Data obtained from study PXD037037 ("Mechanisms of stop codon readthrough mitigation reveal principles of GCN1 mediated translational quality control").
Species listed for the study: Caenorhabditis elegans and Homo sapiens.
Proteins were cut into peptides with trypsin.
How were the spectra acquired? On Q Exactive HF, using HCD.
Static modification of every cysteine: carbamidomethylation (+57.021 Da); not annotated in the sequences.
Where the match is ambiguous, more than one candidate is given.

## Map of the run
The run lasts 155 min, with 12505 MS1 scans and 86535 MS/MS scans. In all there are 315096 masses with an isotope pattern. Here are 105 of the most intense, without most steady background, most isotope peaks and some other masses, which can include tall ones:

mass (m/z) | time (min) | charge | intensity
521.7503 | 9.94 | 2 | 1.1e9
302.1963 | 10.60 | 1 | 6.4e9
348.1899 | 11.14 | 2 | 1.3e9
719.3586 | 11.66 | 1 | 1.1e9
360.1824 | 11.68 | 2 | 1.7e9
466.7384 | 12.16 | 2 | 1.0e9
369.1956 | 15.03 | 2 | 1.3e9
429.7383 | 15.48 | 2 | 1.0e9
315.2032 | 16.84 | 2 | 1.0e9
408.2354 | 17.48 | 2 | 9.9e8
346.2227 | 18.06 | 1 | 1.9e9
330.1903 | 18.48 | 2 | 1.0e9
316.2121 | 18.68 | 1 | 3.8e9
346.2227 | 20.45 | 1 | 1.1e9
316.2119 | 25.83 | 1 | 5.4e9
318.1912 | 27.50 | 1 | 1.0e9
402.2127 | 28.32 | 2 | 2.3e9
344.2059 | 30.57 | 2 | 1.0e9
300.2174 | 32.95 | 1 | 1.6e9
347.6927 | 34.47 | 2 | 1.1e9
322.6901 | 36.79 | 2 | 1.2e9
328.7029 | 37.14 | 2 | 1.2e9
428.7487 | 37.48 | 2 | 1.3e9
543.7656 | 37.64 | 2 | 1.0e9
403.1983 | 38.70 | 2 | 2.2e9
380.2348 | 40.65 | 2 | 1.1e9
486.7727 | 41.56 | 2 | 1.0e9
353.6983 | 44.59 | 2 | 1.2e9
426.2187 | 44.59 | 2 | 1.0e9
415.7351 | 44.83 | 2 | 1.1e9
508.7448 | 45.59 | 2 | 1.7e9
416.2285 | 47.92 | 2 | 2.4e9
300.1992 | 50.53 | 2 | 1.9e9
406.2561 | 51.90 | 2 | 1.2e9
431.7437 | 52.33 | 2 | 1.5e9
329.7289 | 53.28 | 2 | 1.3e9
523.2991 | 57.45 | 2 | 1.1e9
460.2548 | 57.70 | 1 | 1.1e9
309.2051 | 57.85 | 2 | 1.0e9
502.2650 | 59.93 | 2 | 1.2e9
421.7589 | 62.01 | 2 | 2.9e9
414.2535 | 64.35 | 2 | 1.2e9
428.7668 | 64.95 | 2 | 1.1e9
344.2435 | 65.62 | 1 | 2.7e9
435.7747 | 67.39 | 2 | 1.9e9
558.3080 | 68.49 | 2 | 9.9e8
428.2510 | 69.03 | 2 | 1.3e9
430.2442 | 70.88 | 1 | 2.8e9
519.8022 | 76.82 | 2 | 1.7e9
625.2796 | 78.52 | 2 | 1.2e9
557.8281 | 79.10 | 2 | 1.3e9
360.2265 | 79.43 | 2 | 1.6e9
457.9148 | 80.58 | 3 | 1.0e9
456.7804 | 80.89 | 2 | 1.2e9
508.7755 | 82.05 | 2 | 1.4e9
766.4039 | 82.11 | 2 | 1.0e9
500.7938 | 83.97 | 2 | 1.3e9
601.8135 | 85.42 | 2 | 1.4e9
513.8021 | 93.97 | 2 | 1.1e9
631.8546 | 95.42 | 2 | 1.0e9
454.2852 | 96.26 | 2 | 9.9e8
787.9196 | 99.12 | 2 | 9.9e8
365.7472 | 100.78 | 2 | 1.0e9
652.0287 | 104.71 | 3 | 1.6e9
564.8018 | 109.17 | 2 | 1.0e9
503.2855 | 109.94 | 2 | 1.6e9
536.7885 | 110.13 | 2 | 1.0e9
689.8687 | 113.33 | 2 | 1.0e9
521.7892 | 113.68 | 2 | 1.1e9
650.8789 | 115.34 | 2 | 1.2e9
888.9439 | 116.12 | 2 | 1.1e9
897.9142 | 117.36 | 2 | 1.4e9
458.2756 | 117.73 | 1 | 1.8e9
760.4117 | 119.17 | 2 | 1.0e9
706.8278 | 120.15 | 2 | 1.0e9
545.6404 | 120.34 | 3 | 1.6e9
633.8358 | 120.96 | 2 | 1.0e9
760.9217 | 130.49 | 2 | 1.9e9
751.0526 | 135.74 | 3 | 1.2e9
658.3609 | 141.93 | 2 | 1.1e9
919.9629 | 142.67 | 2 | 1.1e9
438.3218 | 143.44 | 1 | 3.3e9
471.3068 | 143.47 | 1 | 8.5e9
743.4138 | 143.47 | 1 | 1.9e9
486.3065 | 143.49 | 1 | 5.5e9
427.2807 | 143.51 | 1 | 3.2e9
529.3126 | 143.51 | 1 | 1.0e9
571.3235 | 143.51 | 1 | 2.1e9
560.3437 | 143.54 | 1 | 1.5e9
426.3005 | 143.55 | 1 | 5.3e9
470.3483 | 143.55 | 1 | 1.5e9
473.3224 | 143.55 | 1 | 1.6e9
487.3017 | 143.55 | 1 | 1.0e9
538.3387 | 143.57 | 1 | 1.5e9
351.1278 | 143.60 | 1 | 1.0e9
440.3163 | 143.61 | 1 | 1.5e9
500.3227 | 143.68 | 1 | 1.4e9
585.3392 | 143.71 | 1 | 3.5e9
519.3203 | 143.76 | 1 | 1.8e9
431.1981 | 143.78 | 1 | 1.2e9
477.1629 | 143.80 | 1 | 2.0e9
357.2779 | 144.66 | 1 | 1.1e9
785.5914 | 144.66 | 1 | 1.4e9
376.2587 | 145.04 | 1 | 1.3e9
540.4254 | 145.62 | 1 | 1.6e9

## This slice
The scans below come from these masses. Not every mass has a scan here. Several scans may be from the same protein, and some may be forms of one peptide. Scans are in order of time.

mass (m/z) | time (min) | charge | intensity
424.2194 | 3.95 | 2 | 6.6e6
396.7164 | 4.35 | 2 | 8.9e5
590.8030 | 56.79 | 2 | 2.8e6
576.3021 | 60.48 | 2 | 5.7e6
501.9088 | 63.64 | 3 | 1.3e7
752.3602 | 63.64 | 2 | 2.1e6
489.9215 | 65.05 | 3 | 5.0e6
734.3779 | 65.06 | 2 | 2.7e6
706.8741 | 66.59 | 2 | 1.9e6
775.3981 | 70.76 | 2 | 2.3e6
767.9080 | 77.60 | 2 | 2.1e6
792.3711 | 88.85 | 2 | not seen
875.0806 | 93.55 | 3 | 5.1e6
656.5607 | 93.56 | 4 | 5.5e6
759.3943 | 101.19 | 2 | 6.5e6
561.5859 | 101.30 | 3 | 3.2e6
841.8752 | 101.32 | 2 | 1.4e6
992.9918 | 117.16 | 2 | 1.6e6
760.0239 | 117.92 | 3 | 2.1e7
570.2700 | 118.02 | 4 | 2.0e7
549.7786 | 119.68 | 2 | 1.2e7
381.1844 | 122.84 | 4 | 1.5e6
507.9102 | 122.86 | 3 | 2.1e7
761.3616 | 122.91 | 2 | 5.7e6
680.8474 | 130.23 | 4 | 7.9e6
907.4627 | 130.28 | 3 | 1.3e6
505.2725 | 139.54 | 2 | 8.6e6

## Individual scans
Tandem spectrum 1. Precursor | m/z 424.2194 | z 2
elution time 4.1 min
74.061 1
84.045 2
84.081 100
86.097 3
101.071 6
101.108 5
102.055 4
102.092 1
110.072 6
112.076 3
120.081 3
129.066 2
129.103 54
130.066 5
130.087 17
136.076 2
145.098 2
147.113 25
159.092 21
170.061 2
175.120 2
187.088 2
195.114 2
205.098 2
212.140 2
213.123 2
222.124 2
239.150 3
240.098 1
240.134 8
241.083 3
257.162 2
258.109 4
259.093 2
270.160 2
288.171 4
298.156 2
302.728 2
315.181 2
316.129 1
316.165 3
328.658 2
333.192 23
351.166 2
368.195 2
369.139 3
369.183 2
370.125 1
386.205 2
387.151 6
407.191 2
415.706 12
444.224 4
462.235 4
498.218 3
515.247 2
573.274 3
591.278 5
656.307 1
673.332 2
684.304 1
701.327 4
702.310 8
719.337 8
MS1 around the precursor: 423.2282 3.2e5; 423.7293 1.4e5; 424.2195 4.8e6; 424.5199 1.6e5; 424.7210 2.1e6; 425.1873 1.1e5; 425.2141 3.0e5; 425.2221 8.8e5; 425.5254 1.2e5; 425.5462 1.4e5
Identified fragments: no assignments
Plausible peptides: no peptide assigned

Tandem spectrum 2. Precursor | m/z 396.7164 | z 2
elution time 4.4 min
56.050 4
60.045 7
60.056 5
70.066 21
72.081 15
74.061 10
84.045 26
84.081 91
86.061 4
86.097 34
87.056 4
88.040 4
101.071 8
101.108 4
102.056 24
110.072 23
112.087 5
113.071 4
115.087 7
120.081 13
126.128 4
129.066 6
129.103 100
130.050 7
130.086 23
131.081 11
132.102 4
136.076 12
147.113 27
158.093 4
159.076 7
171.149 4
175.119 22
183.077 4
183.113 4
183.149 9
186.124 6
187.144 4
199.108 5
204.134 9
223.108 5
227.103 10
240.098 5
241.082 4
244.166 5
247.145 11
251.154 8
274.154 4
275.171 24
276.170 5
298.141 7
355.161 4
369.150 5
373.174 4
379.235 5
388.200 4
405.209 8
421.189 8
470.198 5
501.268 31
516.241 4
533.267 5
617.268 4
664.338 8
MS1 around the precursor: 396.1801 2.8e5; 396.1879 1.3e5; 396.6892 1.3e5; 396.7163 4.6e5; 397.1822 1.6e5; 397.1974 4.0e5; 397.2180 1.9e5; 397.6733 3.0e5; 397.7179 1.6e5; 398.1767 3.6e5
Identified fragments:
147.113 → y1
204.134 → y2
275.171 → y3
501.268 → y5
664.338 → y6
129.103 → y1-H2O
130.086 → y1-NH3
186.124 → y2-H2O
274.154 → b2-H2O
101.108 → a1
388.200 → parent-NH3(2+)
298.141 → int PEA
355.161 → int PEAG
70.066 → immonium P
84.045 → immonium E-H2O
84.081 → immonium K-NH3
102.056 → immonium E
136.076 → immonium Y
Plausible peptides:
#1 KYPEAGK (99%)

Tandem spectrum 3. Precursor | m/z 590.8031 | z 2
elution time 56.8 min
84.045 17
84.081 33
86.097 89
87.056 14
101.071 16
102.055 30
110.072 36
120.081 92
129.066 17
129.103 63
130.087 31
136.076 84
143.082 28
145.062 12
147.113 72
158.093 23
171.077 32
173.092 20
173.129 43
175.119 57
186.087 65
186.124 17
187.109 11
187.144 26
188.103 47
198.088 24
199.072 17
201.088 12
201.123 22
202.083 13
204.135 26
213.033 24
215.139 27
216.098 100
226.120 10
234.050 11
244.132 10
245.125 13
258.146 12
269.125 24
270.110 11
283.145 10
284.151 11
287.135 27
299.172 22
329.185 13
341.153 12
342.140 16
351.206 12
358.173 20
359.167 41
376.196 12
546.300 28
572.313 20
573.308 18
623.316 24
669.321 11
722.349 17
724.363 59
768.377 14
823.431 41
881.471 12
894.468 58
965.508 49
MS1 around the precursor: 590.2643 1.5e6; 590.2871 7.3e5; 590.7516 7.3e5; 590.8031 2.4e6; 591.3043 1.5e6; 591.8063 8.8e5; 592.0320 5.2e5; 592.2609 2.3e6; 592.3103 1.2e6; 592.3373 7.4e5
Identified fragments:
175.119 → y1
623.316 → y5
724.363 → y6
823.431 → y7
894.468 → y8
965.508 → y9
216.098 → b2
287.135 → b3
358.173 → b4
158.093 → y1-NH3
198.088 → b2-H2O
199.072 → b2-NH3
269.125 → b3-H2O
270.110 → b3-NH3
87.056 → a1
188.103 → a2
84.045 → immonium E-H2O
102.055 → immonium E
120.081 → immonium F
Plausible peptides:
#1 NTAAVTFETAR (99%)

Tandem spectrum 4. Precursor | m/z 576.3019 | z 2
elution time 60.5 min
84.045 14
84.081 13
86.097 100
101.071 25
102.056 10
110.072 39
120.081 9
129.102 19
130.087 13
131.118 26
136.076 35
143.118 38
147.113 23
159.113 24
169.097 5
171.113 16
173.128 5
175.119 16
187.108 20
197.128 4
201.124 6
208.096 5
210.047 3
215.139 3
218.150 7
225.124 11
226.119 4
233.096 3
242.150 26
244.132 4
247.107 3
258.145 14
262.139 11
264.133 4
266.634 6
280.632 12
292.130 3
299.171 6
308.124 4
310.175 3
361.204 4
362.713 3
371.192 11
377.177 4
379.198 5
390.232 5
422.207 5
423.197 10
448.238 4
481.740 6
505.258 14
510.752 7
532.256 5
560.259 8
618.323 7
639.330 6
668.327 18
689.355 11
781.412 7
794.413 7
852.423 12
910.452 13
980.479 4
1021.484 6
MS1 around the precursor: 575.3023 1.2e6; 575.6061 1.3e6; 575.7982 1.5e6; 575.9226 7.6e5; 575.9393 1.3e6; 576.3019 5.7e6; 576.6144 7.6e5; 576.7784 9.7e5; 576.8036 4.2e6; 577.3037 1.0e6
Identified fragments:
147.113 → y1
262.139 → y2
361.204 → y3
448.238 → y4
505.258 → y5
668.327 → y6
781.412 → y7
910.452 → y8
242.150 → b2
371.192 → b3
129.102 → y1-H2O
130.087 → y1-NH3
244.132 → y2-H2O
1021.484 → y9-NH3
510.752 → y9-H2O(2+)
225.124 → b2-NH3
308.124 → int YGS
84.045 → immonium E-H2O
84.081 → immonium K-NH3
86.097 → immonium L/I
101.071 → immonium Q
102.056 → immonium E
136.076 → immonium Y
Plausible peptides:
#1 LQEIYGSVDK (99%)

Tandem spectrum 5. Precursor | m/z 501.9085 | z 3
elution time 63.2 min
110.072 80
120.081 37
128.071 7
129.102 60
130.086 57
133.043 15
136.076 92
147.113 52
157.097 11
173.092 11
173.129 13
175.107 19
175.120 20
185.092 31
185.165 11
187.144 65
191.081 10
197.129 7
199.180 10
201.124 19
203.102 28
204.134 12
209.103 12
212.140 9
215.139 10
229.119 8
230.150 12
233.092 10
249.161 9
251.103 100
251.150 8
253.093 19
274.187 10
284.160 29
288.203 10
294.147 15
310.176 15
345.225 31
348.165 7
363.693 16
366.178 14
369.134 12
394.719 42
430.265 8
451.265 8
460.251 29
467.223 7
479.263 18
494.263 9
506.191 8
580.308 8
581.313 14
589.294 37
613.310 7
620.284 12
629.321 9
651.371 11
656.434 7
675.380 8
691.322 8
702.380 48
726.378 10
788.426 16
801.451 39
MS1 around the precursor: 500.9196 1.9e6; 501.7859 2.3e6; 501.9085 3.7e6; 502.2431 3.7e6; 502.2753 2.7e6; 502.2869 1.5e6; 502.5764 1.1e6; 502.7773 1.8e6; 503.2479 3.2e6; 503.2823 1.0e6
Identified fragments:
147.113 → y1
294.147 → y2
494.263 → y4
613.310 → y10(2+)
129.102 → y1-H2O
130.086 → y1-NH3
230.150 → y2-CH4SO
430.265 → y4-CH4SO
656.434 → y6-CH4SO
581.313 → y10-CH4SO(2+)
251.103 → a2
369.134 → int CAH
451.265 → int HLIS
506.191 → int CAHH
110.072 → immonium H
133.043 → immonium C(cam)
136.076 → immonium Y
Plausible peptides:
#1 DYCAHHLISLM[+15.9949]K (90%)

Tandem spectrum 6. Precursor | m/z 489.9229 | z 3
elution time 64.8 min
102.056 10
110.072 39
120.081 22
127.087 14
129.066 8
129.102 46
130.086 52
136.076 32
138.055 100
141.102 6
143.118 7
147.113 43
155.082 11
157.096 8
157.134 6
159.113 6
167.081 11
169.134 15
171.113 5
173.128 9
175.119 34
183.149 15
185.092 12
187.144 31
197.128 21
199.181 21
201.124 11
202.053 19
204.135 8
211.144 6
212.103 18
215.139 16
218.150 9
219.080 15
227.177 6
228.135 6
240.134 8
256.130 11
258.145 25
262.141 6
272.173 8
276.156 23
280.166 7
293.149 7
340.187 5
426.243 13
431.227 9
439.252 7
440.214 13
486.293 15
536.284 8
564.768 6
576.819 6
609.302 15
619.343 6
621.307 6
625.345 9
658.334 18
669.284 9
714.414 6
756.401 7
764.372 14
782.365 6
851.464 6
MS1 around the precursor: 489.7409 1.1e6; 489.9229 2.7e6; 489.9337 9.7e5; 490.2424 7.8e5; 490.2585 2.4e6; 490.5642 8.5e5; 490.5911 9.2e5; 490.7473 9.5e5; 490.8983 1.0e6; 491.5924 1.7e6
Identified fragments:
147.113 → y1
276.156 → y2
486.293 → y4
851.464 → y7
576.819 → y10(2+)
625.345 → y11(2+)
219.080 → b2
129.102 → y1-H2O
130.086 → y1-NH3
258.145 → y2-H2O
155.082 → b2-CH4SO
340.187 → int EPI
536.284 → int PSLTH
102.056 → immonium E
110.072 → immonium H
Plausible peptides:
#1 AM[+15.9949]PSLTHVEPIEK (99%)

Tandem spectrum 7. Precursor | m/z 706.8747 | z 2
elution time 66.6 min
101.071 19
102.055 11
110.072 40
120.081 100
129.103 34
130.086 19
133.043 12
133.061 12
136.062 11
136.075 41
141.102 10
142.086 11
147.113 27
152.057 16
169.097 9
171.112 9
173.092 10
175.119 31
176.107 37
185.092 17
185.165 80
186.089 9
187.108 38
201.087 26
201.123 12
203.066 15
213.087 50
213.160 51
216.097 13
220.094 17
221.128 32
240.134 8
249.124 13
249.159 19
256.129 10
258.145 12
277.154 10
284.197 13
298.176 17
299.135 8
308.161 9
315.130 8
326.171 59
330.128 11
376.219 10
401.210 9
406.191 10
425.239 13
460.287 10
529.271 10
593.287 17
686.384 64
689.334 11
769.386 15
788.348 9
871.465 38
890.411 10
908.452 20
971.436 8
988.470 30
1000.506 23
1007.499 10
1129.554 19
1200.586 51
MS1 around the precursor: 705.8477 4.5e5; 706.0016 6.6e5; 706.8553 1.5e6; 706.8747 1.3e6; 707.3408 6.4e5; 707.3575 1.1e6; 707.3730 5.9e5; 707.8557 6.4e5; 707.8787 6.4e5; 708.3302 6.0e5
Identified fragments:
175.119 → y1
460.287 → y4
686.384 → y6
871.465 → y8
1000.506 → y9
1129.554 → y10
1200.586 → y11
213.160 → b2
284.197 → b3
185.165 → a2
315.130 → int EGQ
330.128 → int AEE
101.071 → immonium Q
102.055 → immonium E
Plausible peptides:
#1 LVAEEGQPELTAR (99%)

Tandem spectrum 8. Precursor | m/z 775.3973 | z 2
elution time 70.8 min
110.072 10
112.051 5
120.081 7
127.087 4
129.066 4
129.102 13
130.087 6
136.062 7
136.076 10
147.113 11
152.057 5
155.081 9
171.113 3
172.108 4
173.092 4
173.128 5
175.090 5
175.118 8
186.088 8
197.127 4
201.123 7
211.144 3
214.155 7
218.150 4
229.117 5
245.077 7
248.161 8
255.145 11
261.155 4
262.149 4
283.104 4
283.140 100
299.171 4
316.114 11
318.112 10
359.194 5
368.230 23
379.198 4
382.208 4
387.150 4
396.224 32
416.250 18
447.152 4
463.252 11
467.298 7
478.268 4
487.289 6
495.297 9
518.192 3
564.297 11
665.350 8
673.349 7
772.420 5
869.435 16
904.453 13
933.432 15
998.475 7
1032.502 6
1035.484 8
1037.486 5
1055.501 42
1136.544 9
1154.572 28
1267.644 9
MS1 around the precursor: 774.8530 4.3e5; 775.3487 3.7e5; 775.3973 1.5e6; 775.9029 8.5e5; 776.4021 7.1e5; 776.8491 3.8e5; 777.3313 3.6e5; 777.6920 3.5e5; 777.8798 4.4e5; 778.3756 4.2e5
Identified fragments:
147.113 → y1
248.161 → y2
463.252 → y4
564.297 → y5
665.350 → y6
869.435 → y8
998.475 → y9
1055.501 → y10
1154.572 → y11
1267.644 → y12
155.081 → b2
283.140 → b3
396.224 → b4
495.297 → b5
129.102 → y1-H2O
130.087 → y1-NH3
359.194 → y3-NH3
1037.486 → y10-H2O
379.198 → b4-NH3
478.268 → b5-NH3
127.087 → a2
255.145 → a3
368.230 → a4
467.298 → a5
186.088 → int GQ
299.171 → int GQI
120.081 → immonium F
Plausible peptides:
#1 PGQIVGEGFTTSQTK (99%)

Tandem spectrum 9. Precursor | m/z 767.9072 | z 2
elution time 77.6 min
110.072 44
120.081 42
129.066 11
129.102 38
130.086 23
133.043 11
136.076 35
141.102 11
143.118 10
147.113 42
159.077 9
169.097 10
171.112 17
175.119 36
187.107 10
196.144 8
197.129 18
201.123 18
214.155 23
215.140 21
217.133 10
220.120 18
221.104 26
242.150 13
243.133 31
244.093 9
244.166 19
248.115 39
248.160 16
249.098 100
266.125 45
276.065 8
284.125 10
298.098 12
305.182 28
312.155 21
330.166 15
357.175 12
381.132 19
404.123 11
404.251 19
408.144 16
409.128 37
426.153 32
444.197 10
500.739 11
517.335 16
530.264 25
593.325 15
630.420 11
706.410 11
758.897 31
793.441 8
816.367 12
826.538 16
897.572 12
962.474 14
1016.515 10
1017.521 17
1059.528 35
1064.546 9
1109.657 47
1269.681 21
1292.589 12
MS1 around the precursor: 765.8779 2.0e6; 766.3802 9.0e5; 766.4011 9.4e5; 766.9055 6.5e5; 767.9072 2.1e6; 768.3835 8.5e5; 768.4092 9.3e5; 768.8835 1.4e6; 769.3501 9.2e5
Identified fragments:
147.113 → y1
248.160 → y2
305.182 → y3
404.251 → y4
517.335 → y5
630.420 → y6
826.538 → y8
897.572 → y9
1109.657 → y11
1269.681 → y12
266.125 → b2
426.153 → b3
129.102 → y1-H2O
130.086 → y1-NH3
248.115 → b2-H2O
249.098 → b2-NH3
408.144 → b3-H2O
409.128 → b3-NH3
444.197 → b8-H2O(2+)
500.739 → b9-H2O(2+)
758.897 → parent-H2O(2+)
141.102 → int AP-CO
159.077 → int GT
169.097 → int AP
197.129 → int PV
284.125 → int PDA
298.098 → int HC
593.325 → int PDAPVI
110.072 → immonium H
133.043 → immonium C(cam)
Plausible peptides:
#1 QHCPDAPVILVGTK (99%)

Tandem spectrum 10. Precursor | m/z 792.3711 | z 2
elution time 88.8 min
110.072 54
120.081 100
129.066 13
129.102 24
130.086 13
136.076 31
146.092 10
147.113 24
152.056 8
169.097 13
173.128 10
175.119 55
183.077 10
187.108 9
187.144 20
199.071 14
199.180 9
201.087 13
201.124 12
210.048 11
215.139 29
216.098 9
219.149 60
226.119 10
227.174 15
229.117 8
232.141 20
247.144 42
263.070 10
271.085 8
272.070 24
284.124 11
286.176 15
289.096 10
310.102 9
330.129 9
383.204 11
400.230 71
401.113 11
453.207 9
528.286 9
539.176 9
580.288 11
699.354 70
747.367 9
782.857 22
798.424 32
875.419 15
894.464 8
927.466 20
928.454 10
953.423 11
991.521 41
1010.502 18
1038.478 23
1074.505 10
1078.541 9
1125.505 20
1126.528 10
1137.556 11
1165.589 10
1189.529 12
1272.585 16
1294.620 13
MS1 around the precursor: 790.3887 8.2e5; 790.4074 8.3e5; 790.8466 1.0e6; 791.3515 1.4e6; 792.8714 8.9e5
Identified fragments:
175.119 → y1
894.464 → y8
991.521 → y9
1078.541 → y10
1165.589 → y11
1294.620 → y12
289.096 → b2
271.085 → b2-H2O
272.070 → b2-NH3
401.113 → b3-NH3
782.857 → parent-H2O(2+)
284.124 → int PGE
120.081 → immonium F
Plausible peptides:
#1 QCESSPGEFSISVR as its M+1 isotope (80%)

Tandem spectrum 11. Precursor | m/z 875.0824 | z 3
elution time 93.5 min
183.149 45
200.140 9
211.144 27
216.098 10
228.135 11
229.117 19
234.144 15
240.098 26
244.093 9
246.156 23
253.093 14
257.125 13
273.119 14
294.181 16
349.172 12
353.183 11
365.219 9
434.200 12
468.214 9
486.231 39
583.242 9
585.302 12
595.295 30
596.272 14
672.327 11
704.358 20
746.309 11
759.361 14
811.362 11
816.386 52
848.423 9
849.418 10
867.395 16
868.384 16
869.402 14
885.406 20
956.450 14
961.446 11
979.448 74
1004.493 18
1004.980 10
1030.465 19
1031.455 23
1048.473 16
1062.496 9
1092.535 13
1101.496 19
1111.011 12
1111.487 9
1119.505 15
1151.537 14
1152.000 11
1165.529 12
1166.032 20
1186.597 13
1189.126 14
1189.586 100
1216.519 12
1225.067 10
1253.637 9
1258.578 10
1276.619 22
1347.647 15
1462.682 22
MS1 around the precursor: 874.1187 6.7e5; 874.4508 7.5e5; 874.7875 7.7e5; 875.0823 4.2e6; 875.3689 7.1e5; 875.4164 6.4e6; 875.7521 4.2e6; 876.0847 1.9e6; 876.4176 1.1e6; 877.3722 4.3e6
Identified fragments:
234.144 → y2
349.172 → y3
486.231 → y4
585.302 → y5
672.327 → y6
759.361 → y7
816.386 → y8
979.448 → y9
1092.535 → y10
1189.586 → y11
595.295 → y11(2+)
1276.619 → y12
1347.647 → y13
1462.682 → y14
257.125 → b2
885.406 → b8
1048.473 → b9
961.446 → y9-H2O
240.098 → b2-NH3
353.183 → b3-NH3
596.272 → b5-NH3
811.362 → b7-NH3
867.395 → b8-H2O
868.384 → b8-NH3
1030.465 → b9-H2O
1258.578 → b11-H2O
869.402 → parent-NH3(3+)
183.149 → int PI-CO
200.140 → int LN-CO
211.144 → int PI
216.098 → int NT
228.135 → int LN
229.117 → int ID
244.093 → int NE
253.093 → int HD
273.119 → int NTG
Plausible peptides:
#1 QQLNENTGYIDASPIYGSSVHDSK (99%)

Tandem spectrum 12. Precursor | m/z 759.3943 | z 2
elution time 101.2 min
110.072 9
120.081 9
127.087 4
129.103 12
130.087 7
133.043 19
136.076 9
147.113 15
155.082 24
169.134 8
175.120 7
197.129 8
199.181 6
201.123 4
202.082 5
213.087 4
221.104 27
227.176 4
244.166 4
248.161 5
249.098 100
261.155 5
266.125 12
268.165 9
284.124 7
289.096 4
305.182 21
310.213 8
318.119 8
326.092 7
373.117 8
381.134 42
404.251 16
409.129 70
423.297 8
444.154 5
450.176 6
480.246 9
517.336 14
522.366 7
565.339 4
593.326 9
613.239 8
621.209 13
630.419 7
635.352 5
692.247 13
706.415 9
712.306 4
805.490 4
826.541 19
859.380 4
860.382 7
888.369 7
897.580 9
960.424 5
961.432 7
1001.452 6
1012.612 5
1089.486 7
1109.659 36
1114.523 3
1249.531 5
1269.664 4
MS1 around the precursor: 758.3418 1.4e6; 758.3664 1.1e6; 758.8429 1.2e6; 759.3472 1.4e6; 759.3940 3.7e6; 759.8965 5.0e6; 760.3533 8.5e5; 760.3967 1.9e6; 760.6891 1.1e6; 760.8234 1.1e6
Against scan 9, the neutral mass is about 17.03 Da lighter. The peaks in common include scan 9's y2, y3, y4, y5, y6, y8, y9 and y11. Moved by the same mass: that scan's b2 to 249.098, b3 to 409.129.
Identified fragments:
147.113 → y1
248.161 → y2
305.182 → y3
404.251 → y4
517.336 → y5
630.419 → y6
826.541 → y8
897.580 → y9
1012.612 → y10
1109.659 → y11
635.352 → y12(2+)
249.098 → b2
409.129 → b3
621.209 → b5
692.247 → b6
888.369 → b8
1001.452 → b9
129.103 → y1-H2O
130.087 → y1-NH3
221.104 → a2
381.134 → a3
169.134 → int PV-CO
197.129 → int PV
199.181 → int IL-CO
213.087 → int PD
227.176 → int IL
268.165 → int APV
284.124 → int PDA
310.213 → int PVI
373.117 → int CPD
423.297 → int PVIL
444.154 → int CPDA
480.246 → int PDAPV
522.366 → int PVILV
593.326 → int PDAPVI
110.072 → immonium H
133.043 → immonium C(cam)
Plausible peptides:
#1 [-17.0265]-QHCPDAPVILVGTK (99%)

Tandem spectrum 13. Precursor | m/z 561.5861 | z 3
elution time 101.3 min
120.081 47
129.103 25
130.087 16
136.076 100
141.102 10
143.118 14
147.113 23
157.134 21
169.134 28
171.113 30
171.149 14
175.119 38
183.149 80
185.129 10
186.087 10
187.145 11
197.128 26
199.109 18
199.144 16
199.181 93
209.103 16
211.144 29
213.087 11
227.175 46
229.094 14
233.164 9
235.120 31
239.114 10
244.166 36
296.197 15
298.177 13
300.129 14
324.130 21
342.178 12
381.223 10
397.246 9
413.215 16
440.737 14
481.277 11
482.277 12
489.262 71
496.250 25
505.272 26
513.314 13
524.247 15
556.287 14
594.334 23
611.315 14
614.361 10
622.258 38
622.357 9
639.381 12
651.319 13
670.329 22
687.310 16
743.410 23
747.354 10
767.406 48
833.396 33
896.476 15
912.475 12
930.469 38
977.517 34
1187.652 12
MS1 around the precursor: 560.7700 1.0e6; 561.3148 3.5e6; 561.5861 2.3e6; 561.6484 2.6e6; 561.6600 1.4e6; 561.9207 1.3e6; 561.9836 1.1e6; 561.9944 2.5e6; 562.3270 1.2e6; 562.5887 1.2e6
Identified fragments:
175.119 → y1
556.287 → y4
670.329 → y5
833.396 → y6
209.103 → b2
324.130 → b3
622.258 → b6
120.081 → immonium F
136.076 → immonium Y
Plausible peptides:
#1 AHDPSNPMYNFSFR (99%)
Another precursor seems to contribute: TPVVVPLPHETPAAVR (3+, m/z 561.66): b2 199.109, b3 298.177, b4 397.246, y5 513.314, y6 614.361, y9 977.517, y11 1187.652

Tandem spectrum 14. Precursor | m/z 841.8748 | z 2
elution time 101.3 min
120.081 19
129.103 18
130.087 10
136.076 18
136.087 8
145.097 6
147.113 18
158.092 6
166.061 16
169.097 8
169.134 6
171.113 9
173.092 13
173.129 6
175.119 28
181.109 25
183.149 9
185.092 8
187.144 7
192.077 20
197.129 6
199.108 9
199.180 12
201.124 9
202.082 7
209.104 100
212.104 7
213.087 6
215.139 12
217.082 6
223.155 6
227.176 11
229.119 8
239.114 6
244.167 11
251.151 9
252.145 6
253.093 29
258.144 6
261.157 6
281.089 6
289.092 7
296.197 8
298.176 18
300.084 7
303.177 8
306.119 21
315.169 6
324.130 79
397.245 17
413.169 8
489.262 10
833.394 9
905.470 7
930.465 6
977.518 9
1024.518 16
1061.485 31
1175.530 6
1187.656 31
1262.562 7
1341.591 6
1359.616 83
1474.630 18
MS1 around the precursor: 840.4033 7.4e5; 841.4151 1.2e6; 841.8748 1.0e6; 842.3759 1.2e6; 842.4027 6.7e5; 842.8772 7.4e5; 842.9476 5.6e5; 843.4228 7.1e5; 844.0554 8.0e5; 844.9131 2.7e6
The same neutral mass as scan 13, in a different charge state and at about the same time. Recurring here: that scan's b2, b3, y1 and y6.
Identified fragments:
175.119 → y1
833.394 → y6
1061.485 → y8
1175.530 → y9
1262.562 → y10
1359.616 → y11
1474.630 → y12
209.104 → b2
324.130 → b3
158.092 → y1-NH3
306.119 → b3-H2O
181.109 → a2
185.092 → int PS
202.082 → int SN
212.104 → int NP
213.087 → int DP
253.093 → int HD
120.081 → immonium F
136.076 → immonium Y
Plausible peptides:
#1 AHDPSNPMYNFSFR (99%)

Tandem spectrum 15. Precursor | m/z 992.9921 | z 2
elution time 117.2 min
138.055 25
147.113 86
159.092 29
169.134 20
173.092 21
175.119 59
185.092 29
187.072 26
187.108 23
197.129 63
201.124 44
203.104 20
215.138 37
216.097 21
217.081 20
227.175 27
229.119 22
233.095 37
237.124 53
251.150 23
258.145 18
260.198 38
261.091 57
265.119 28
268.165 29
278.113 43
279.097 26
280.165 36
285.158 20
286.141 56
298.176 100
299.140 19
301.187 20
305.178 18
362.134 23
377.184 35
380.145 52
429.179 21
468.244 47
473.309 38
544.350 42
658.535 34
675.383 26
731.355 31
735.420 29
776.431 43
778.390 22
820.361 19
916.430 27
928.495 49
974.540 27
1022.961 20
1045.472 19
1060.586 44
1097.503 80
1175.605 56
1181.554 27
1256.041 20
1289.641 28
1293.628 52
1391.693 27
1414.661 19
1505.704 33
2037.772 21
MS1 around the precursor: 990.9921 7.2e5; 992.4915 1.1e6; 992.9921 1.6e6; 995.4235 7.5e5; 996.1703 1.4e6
Identified fragments:
147.113 → y1
260.198 → y2
473.309 → y4
544.350 → y5
675.383 → y6
776.431 → y7
1060.586 → y10
1175.605 → y11
1289.641 → y12
1505.704 → y14
215.138 → b2
197.129 → b2-H2O
298.176 → b3-H2O
362.134 → int TYD-H2O
380.145 → int TYD
Plausible peptides:
#1 LTTYDTNN[+0.9840]GNLTMANVIK as its M+1 isotope (90%)

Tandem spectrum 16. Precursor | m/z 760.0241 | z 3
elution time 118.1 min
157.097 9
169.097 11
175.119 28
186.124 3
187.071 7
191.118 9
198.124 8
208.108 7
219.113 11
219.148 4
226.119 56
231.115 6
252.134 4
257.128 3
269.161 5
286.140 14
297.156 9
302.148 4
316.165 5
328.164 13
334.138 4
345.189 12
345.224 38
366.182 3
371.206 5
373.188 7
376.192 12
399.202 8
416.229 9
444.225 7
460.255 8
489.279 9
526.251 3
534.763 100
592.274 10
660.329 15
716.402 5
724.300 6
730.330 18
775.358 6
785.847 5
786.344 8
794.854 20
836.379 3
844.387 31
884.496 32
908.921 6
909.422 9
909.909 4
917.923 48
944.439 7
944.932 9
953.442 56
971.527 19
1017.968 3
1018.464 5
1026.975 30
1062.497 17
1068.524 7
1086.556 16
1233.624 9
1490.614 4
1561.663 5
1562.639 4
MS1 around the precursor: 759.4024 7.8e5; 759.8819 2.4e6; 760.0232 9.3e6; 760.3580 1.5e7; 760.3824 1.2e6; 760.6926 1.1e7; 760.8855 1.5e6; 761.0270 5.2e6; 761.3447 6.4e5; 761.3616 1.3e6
Identified fragments:
175.119 → y1
345.224 → y3
460.255 → y4
660.329 → y6
775.358 → y7
1068.524 → y9
534.763 → y9(2+)
592.274 → y10(2+)
730.330 → y12(2+)
794.854 → y13(2+)
844.387 → y14(2+)
917.923 → y15(2+)
953.442 → y16(2+)
1026.975 → y17(2+)
1062.497 → y18(2+)
226.119 → b3
373.188 → b4
444.225 → b5
909.909 → b16(2+)
526.251 → y9-NH3(2+)
785.847 → y13-H2O(2+)
786.344 → y13-NH3(2+)
908.921 → y15-H2O(2+)
944.439 → y16-H2O(2+)
944.932 → y16-NH3(2+)
1017.968 → y17-H2O(2+)
1018.464 → y17-NH3(2+)
208.108 → b3-H2O
836.379 → b15-H2O(2+)
198.124 → a3
416.229 → a5
169.097 → int PA
187.071 → int DA
191.118 → int AF-CO
219.113 → int AF
316.165 → int PAF
366.182 → int FAF
909.422 → y15-H2O(2+) iso1
Plausible peptides:
#1 GPAFAFVEFEDHRDAEDAVR (99%)
Another precursor seems to contribute: VGEFDSPANLLSNR (2+, m/z 759.88): b2 157.097, b3 286.140, y3 376.192, y4 489.279, y6 716.402, y8 884.496, y9 971.527, y10 1086.556, y11 1233.624

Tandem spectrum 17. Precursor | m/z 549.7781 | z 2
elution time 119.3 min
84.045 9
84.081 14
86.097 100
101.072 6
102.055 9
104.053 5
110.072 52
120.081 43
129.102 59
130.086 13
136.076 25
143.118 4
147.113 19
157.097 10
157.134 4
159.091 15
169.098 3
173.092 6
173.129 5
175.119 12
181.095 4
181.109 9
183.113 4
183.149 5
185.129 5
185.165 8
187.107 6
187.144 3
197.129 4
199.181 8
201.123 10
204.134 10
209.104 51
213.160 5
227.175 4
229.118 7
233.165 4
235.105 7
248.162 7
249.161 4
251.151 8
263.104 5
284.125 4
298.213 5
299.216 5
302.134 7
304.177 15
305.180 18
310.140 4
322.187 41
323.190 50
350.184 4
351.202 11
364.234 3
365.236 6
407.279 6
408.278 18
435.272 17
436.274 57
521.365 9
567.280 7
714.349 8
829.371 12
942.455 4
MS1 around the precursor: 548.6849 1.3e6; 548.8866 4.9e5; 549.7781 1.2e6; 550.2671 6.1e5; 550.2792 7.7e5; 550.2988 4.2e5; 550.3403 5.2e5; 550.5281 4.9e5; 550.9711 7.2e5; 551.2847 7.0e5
Identified fragments:
147.113 → y1
204.134 → y2
351.202 → y3
567.280 → y5
714.349 → y6
829.371 → y7
942.455 → y8
157.097 → b2
130.086 → y1-NH3
187.107 → y2-NH3
129.102 → a2
84.045 → immonium E-H2O
84.081 → immonium K-NH3
86.097 → immonium L/I
102.055 → immonium E
120.081 → immonium F
Plausible peptides:
#1 GVIDFSEFGK (99%)

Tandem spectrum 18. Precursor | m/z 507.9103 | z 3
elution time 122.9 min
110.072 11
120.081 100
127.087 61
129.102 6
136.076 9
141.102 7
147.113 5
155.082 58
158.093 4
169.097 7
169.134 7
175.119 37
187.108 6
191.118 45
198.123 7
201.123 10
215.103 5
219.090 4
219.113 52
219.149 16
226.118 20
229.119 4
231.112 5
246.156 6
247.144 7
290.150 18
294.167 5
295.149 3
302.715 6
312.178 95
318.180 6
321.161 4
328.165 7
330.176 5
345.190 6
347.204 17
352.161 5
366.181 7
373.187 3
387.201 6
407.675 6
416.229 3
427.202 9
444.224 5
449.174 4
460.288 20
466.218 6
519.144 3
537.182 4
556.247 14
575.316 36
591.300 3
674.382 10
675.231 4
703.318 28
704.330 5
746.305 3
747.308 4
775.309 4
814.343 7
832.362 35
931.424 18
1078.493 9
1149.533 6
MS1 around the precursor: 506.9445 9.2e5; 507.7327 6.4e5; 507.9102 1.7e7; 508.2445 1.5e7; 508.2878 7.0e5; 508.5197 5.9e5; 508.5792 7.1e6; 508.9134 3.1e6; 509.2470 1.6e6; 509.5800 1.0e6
Compared with scan 16, this peptide measures about 756.34 Da lighter. Recurring here: scan 16's b3, b4, b5 and y1. Shifted by that mass, divided by the ion's charge: that scan's y9 to 312.178 (y2 here), y12(2+) to 352.161 (y5(2+) here), y14(2+) to 466.218 (y7(2+) here).
Identified fragments:
175.119 → y1
312.178 → y2
427.202 → y3
556.247 → y4
703.318 → y5
352.161 → y5(2+)
832.362 → y6
931.424 → y7
466.218 → y7(2+)
1078.493 → y8
1149.533 → y9
155.082 → b2
226.118 → b3
373.187 → b4
444.224 → b5
158.093 → y1-NH3
294.167 → y2-H2O
295.149 → y2-NH3
814.343 → y6-H2O
407.675 → y6-H2O(2+)
127.087 → a2
198.123 → a3
345.190 → a4
416.229 → a5
141.102 → int PA-CO
169.097 → int PA
191.118 → int AF-CO
201.123 → int VE-CO
219.113 → int AF
219.149 → int FV-CO
229.119 → int VE
247.144 → int FV
290.150 → int AFA
318.180 → int AFV
366.181 → int FAF
387.201 → int PAFA
110.072 → immonium H
120.081 → immonium F
Plausible peptides:
#1 GPAFAFVEFEDHR (99%)

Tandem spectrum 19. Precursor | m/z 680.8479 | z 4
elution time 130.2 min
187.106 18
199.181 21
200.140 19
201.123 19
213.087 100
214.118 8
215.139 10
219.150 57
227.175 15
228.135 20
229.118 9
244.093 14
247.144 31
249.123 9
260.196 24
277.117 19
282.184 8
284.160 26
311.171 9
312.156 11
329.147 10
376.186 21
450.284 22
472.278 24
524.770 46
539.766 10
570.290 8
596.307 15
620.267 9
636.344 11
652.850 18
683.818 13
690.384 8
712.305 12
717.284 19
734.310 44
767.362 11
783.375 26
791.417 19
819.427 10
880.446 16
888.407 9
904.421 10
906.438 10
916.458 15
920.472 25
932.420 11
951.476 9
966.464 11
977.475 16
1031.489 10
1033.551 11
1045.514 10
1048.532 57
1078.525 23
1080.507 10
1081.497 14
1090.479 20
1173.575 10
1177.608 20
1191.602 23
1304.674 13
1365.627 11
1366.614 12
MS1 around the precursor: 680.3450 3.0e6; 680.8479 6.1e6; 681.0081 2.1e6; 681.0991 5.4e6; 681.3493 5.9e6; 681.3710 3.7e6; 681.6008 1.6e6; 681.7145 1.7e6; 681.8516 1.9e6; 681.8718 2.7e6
Identified fragments:
260.196 → y2
791.417 → y7
906.438 → y8
977.475 → y9
1078.525 → y10
539.766 → y10(2+)
1191.602 → y11
596.307 → y11(2+)
652.850 → y12(2+)
620.267 → b5
734.310 → b6
904.421 → b8
1090.479 → b10
636.344 → y6-H2O
717.284 → b6-NH3
244.093 → int GAD
329.147 → int DVN
Plausible peptides:
#1 KFDDNNLGADVNIILTADHGHAEIK (90%)
Another precursor seems to contribute: LAGSLTEAFPDLK (2+, m/z 681.37): y4 472.278, y6 690.384, y7 819.427, y8 920.472, y9 1033.551, y11 1177.608

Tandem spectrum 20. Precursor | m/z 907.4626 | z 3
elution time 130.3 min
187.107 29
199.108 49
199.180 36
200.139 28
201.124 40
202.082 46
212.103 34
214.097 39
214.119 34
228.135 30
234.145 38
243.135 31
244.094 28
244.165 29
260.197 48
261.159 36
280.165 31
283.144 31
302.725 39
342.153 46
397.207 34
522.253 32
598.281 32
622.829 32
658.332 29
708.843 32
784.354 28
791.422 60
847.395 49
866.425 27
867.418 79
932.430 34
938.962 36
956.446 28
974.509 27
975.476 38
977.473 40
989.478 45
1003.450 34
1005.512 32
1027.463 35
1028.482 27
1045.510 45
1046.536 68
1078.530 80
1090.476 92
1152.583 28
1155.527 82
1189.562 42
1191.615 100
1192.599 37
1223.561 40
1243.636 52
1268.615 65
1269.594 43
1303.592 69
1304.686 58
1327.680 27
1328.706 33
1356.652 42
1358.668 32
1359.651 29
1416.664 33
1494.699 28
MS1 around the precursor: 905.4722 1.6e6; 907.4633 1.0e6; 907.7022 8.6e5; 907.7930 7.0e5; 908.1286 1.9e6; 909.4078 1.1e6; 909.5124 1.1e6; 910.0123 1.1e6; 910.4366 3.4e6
Same neutral mass as scan 19, in a different charge state and at about the same time. Recurring here: that scan's b10, y2, y7, y9, y10 and y11.
Identified fragments:
260.197 → y2
791.422 → y7
977.473 → y9
1078.530 → y10
1191.615 → y11
1304.686 → y12
847.395 → b7
1090.476 → b10
1189.562 → b11
1303.592 → b12
1416.664 → b13
708.843 → b13(2+)
244.094 → int GAD
Plausible peptides:
#1 KFDDNNLGADVNIILTADHGHAEIK (90%)

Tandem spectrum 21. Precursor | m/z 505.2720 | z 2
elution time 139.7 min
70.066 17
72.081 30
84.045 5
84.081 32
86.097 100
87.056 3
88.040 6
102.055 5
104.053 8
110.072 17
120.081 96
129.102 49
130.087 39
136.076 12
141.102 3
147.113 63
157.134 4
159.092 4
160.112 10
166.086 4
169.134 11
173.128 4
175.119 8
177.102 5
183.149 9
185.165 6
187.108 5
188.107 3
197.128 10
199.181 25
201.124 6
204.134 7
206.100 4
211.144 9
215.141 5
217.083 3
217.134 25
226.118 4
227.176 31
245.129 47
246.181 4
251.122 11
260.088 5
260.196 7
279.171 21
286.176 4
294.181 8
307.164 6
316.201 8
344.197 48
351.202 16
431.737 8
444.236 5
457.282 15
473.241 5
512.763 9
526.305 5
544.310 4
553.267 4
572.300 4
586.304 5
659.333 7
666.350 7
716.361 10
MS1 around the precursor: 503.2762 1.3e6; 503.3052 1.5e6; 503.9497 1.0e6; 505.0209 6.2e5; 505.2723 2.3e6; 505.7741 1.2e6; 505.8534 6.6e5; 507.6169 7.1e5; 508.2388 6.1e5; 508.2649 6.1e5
Identified fragments: no assignments
Plausible peptides: unknown

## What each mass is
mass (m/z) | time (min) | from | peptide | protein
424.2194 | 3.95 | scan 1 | unlabelled | -
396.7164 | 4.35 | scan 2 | KYPEAGK | fbp-1
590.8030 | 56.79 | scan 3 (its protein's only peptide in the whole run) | NTAAVTFETAR | usp-50 (rests on one peptide)
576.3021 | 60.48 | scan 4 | LQEIYGSVDK | skpo-3
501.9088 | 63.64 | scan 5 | DYCAHHLISLM[+15.9949]K | ndub-7
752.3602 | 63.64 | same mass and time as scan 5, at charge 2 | DYCAHHLISLM[+15.9949]K | ndub-7
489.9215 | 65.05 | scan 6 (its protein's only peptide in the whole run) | AM[+15.9949]PSLTHVEPIEK | Y53F4B.39 (rests on one peptide)
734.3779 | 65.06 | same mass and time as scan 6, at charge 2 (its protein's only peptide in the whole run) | AM[+15.9949]PSLTHVEPIEK | Y53F4B.39 (rests on one peptide)
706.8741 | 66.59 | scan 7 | LVAEEGQPELTAR | ABC1 atypical kinase-like domain-containing protein (Q9N534)
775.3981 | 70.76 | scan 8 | PGQIVGEGFTTSQTK | C49A9.9
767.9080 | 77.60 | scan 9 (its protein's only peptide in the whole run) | QHCPDAPVILVGTK | mig-2 (rests on one peptide)
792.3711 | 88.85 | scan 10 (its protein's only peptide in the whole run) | QCESSPGEFSISVR as its M+1 isotope (uncertain) | sem-5, if the peptide is right (rests on one peptide)
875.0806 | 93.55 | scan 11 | QQLNENTGYIDASPIYGSSVHDSK | skpo-3
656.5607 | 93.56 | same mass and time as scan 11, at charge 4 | QQLNENTGYIDASPIYGSSVHDSK | skpo-3
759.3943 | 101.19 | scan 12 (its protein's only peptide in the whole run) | [-17.0265]-QHCPDAPVILVGTK | mig-2 (rests on one peptide)
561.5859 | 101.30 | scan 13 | AHDPSNPMYNFSFR | hmr-1
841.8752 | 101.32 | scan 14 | AHDPSNPMYNFSFR | hmr-1
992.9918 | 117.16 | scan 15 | LTTYDTNN[+0.9840]GNLTMANVIK as its M+1 isotope | edc-3
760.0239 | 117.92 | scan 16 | GPAFAFVEFEDHRDAEDAVR | rsp-3
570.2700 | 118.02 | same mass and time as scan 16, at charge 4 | GPAFAFVEFEDHRDAEDAVR | rsp-3
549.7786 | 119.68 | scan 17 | GVIDFSEFGK | pitr-1
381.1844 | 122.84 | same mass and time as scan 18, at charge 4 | GPAFAFVEFEDHR | rsp-3
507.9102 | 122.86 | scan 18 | GPAFAFVEFEDHR | rsp-3
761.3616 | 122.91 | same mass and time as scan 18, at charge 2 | GPAFAFVEFEDHR | rsp-3
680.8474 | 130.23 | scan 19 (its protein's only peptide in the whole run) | KFDDNNLGADVNIILTADHGHAEIK | C01B10.9 (rests on one peptide)
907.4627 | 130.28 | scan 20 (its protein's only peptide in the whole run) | KFDDNNLGADVNIILTADHGHAEIK | C01B10.9 (rests on one peptide)
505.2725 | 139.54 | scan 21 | unlabelled | -

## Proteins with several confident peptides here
- Scans 4 and 11: 2 peptides of peroxidase (skpo-3, H2KZ53). These scans cover residues 607-630 and 890-899 of its 1000 residues.
- Scans 16 and 18: 2 peptides of Probable splicing factor, arginine/serine-rich 3 (rsp-3, Q9NEW6). These scans cover residues 45-64 of its 258 residues.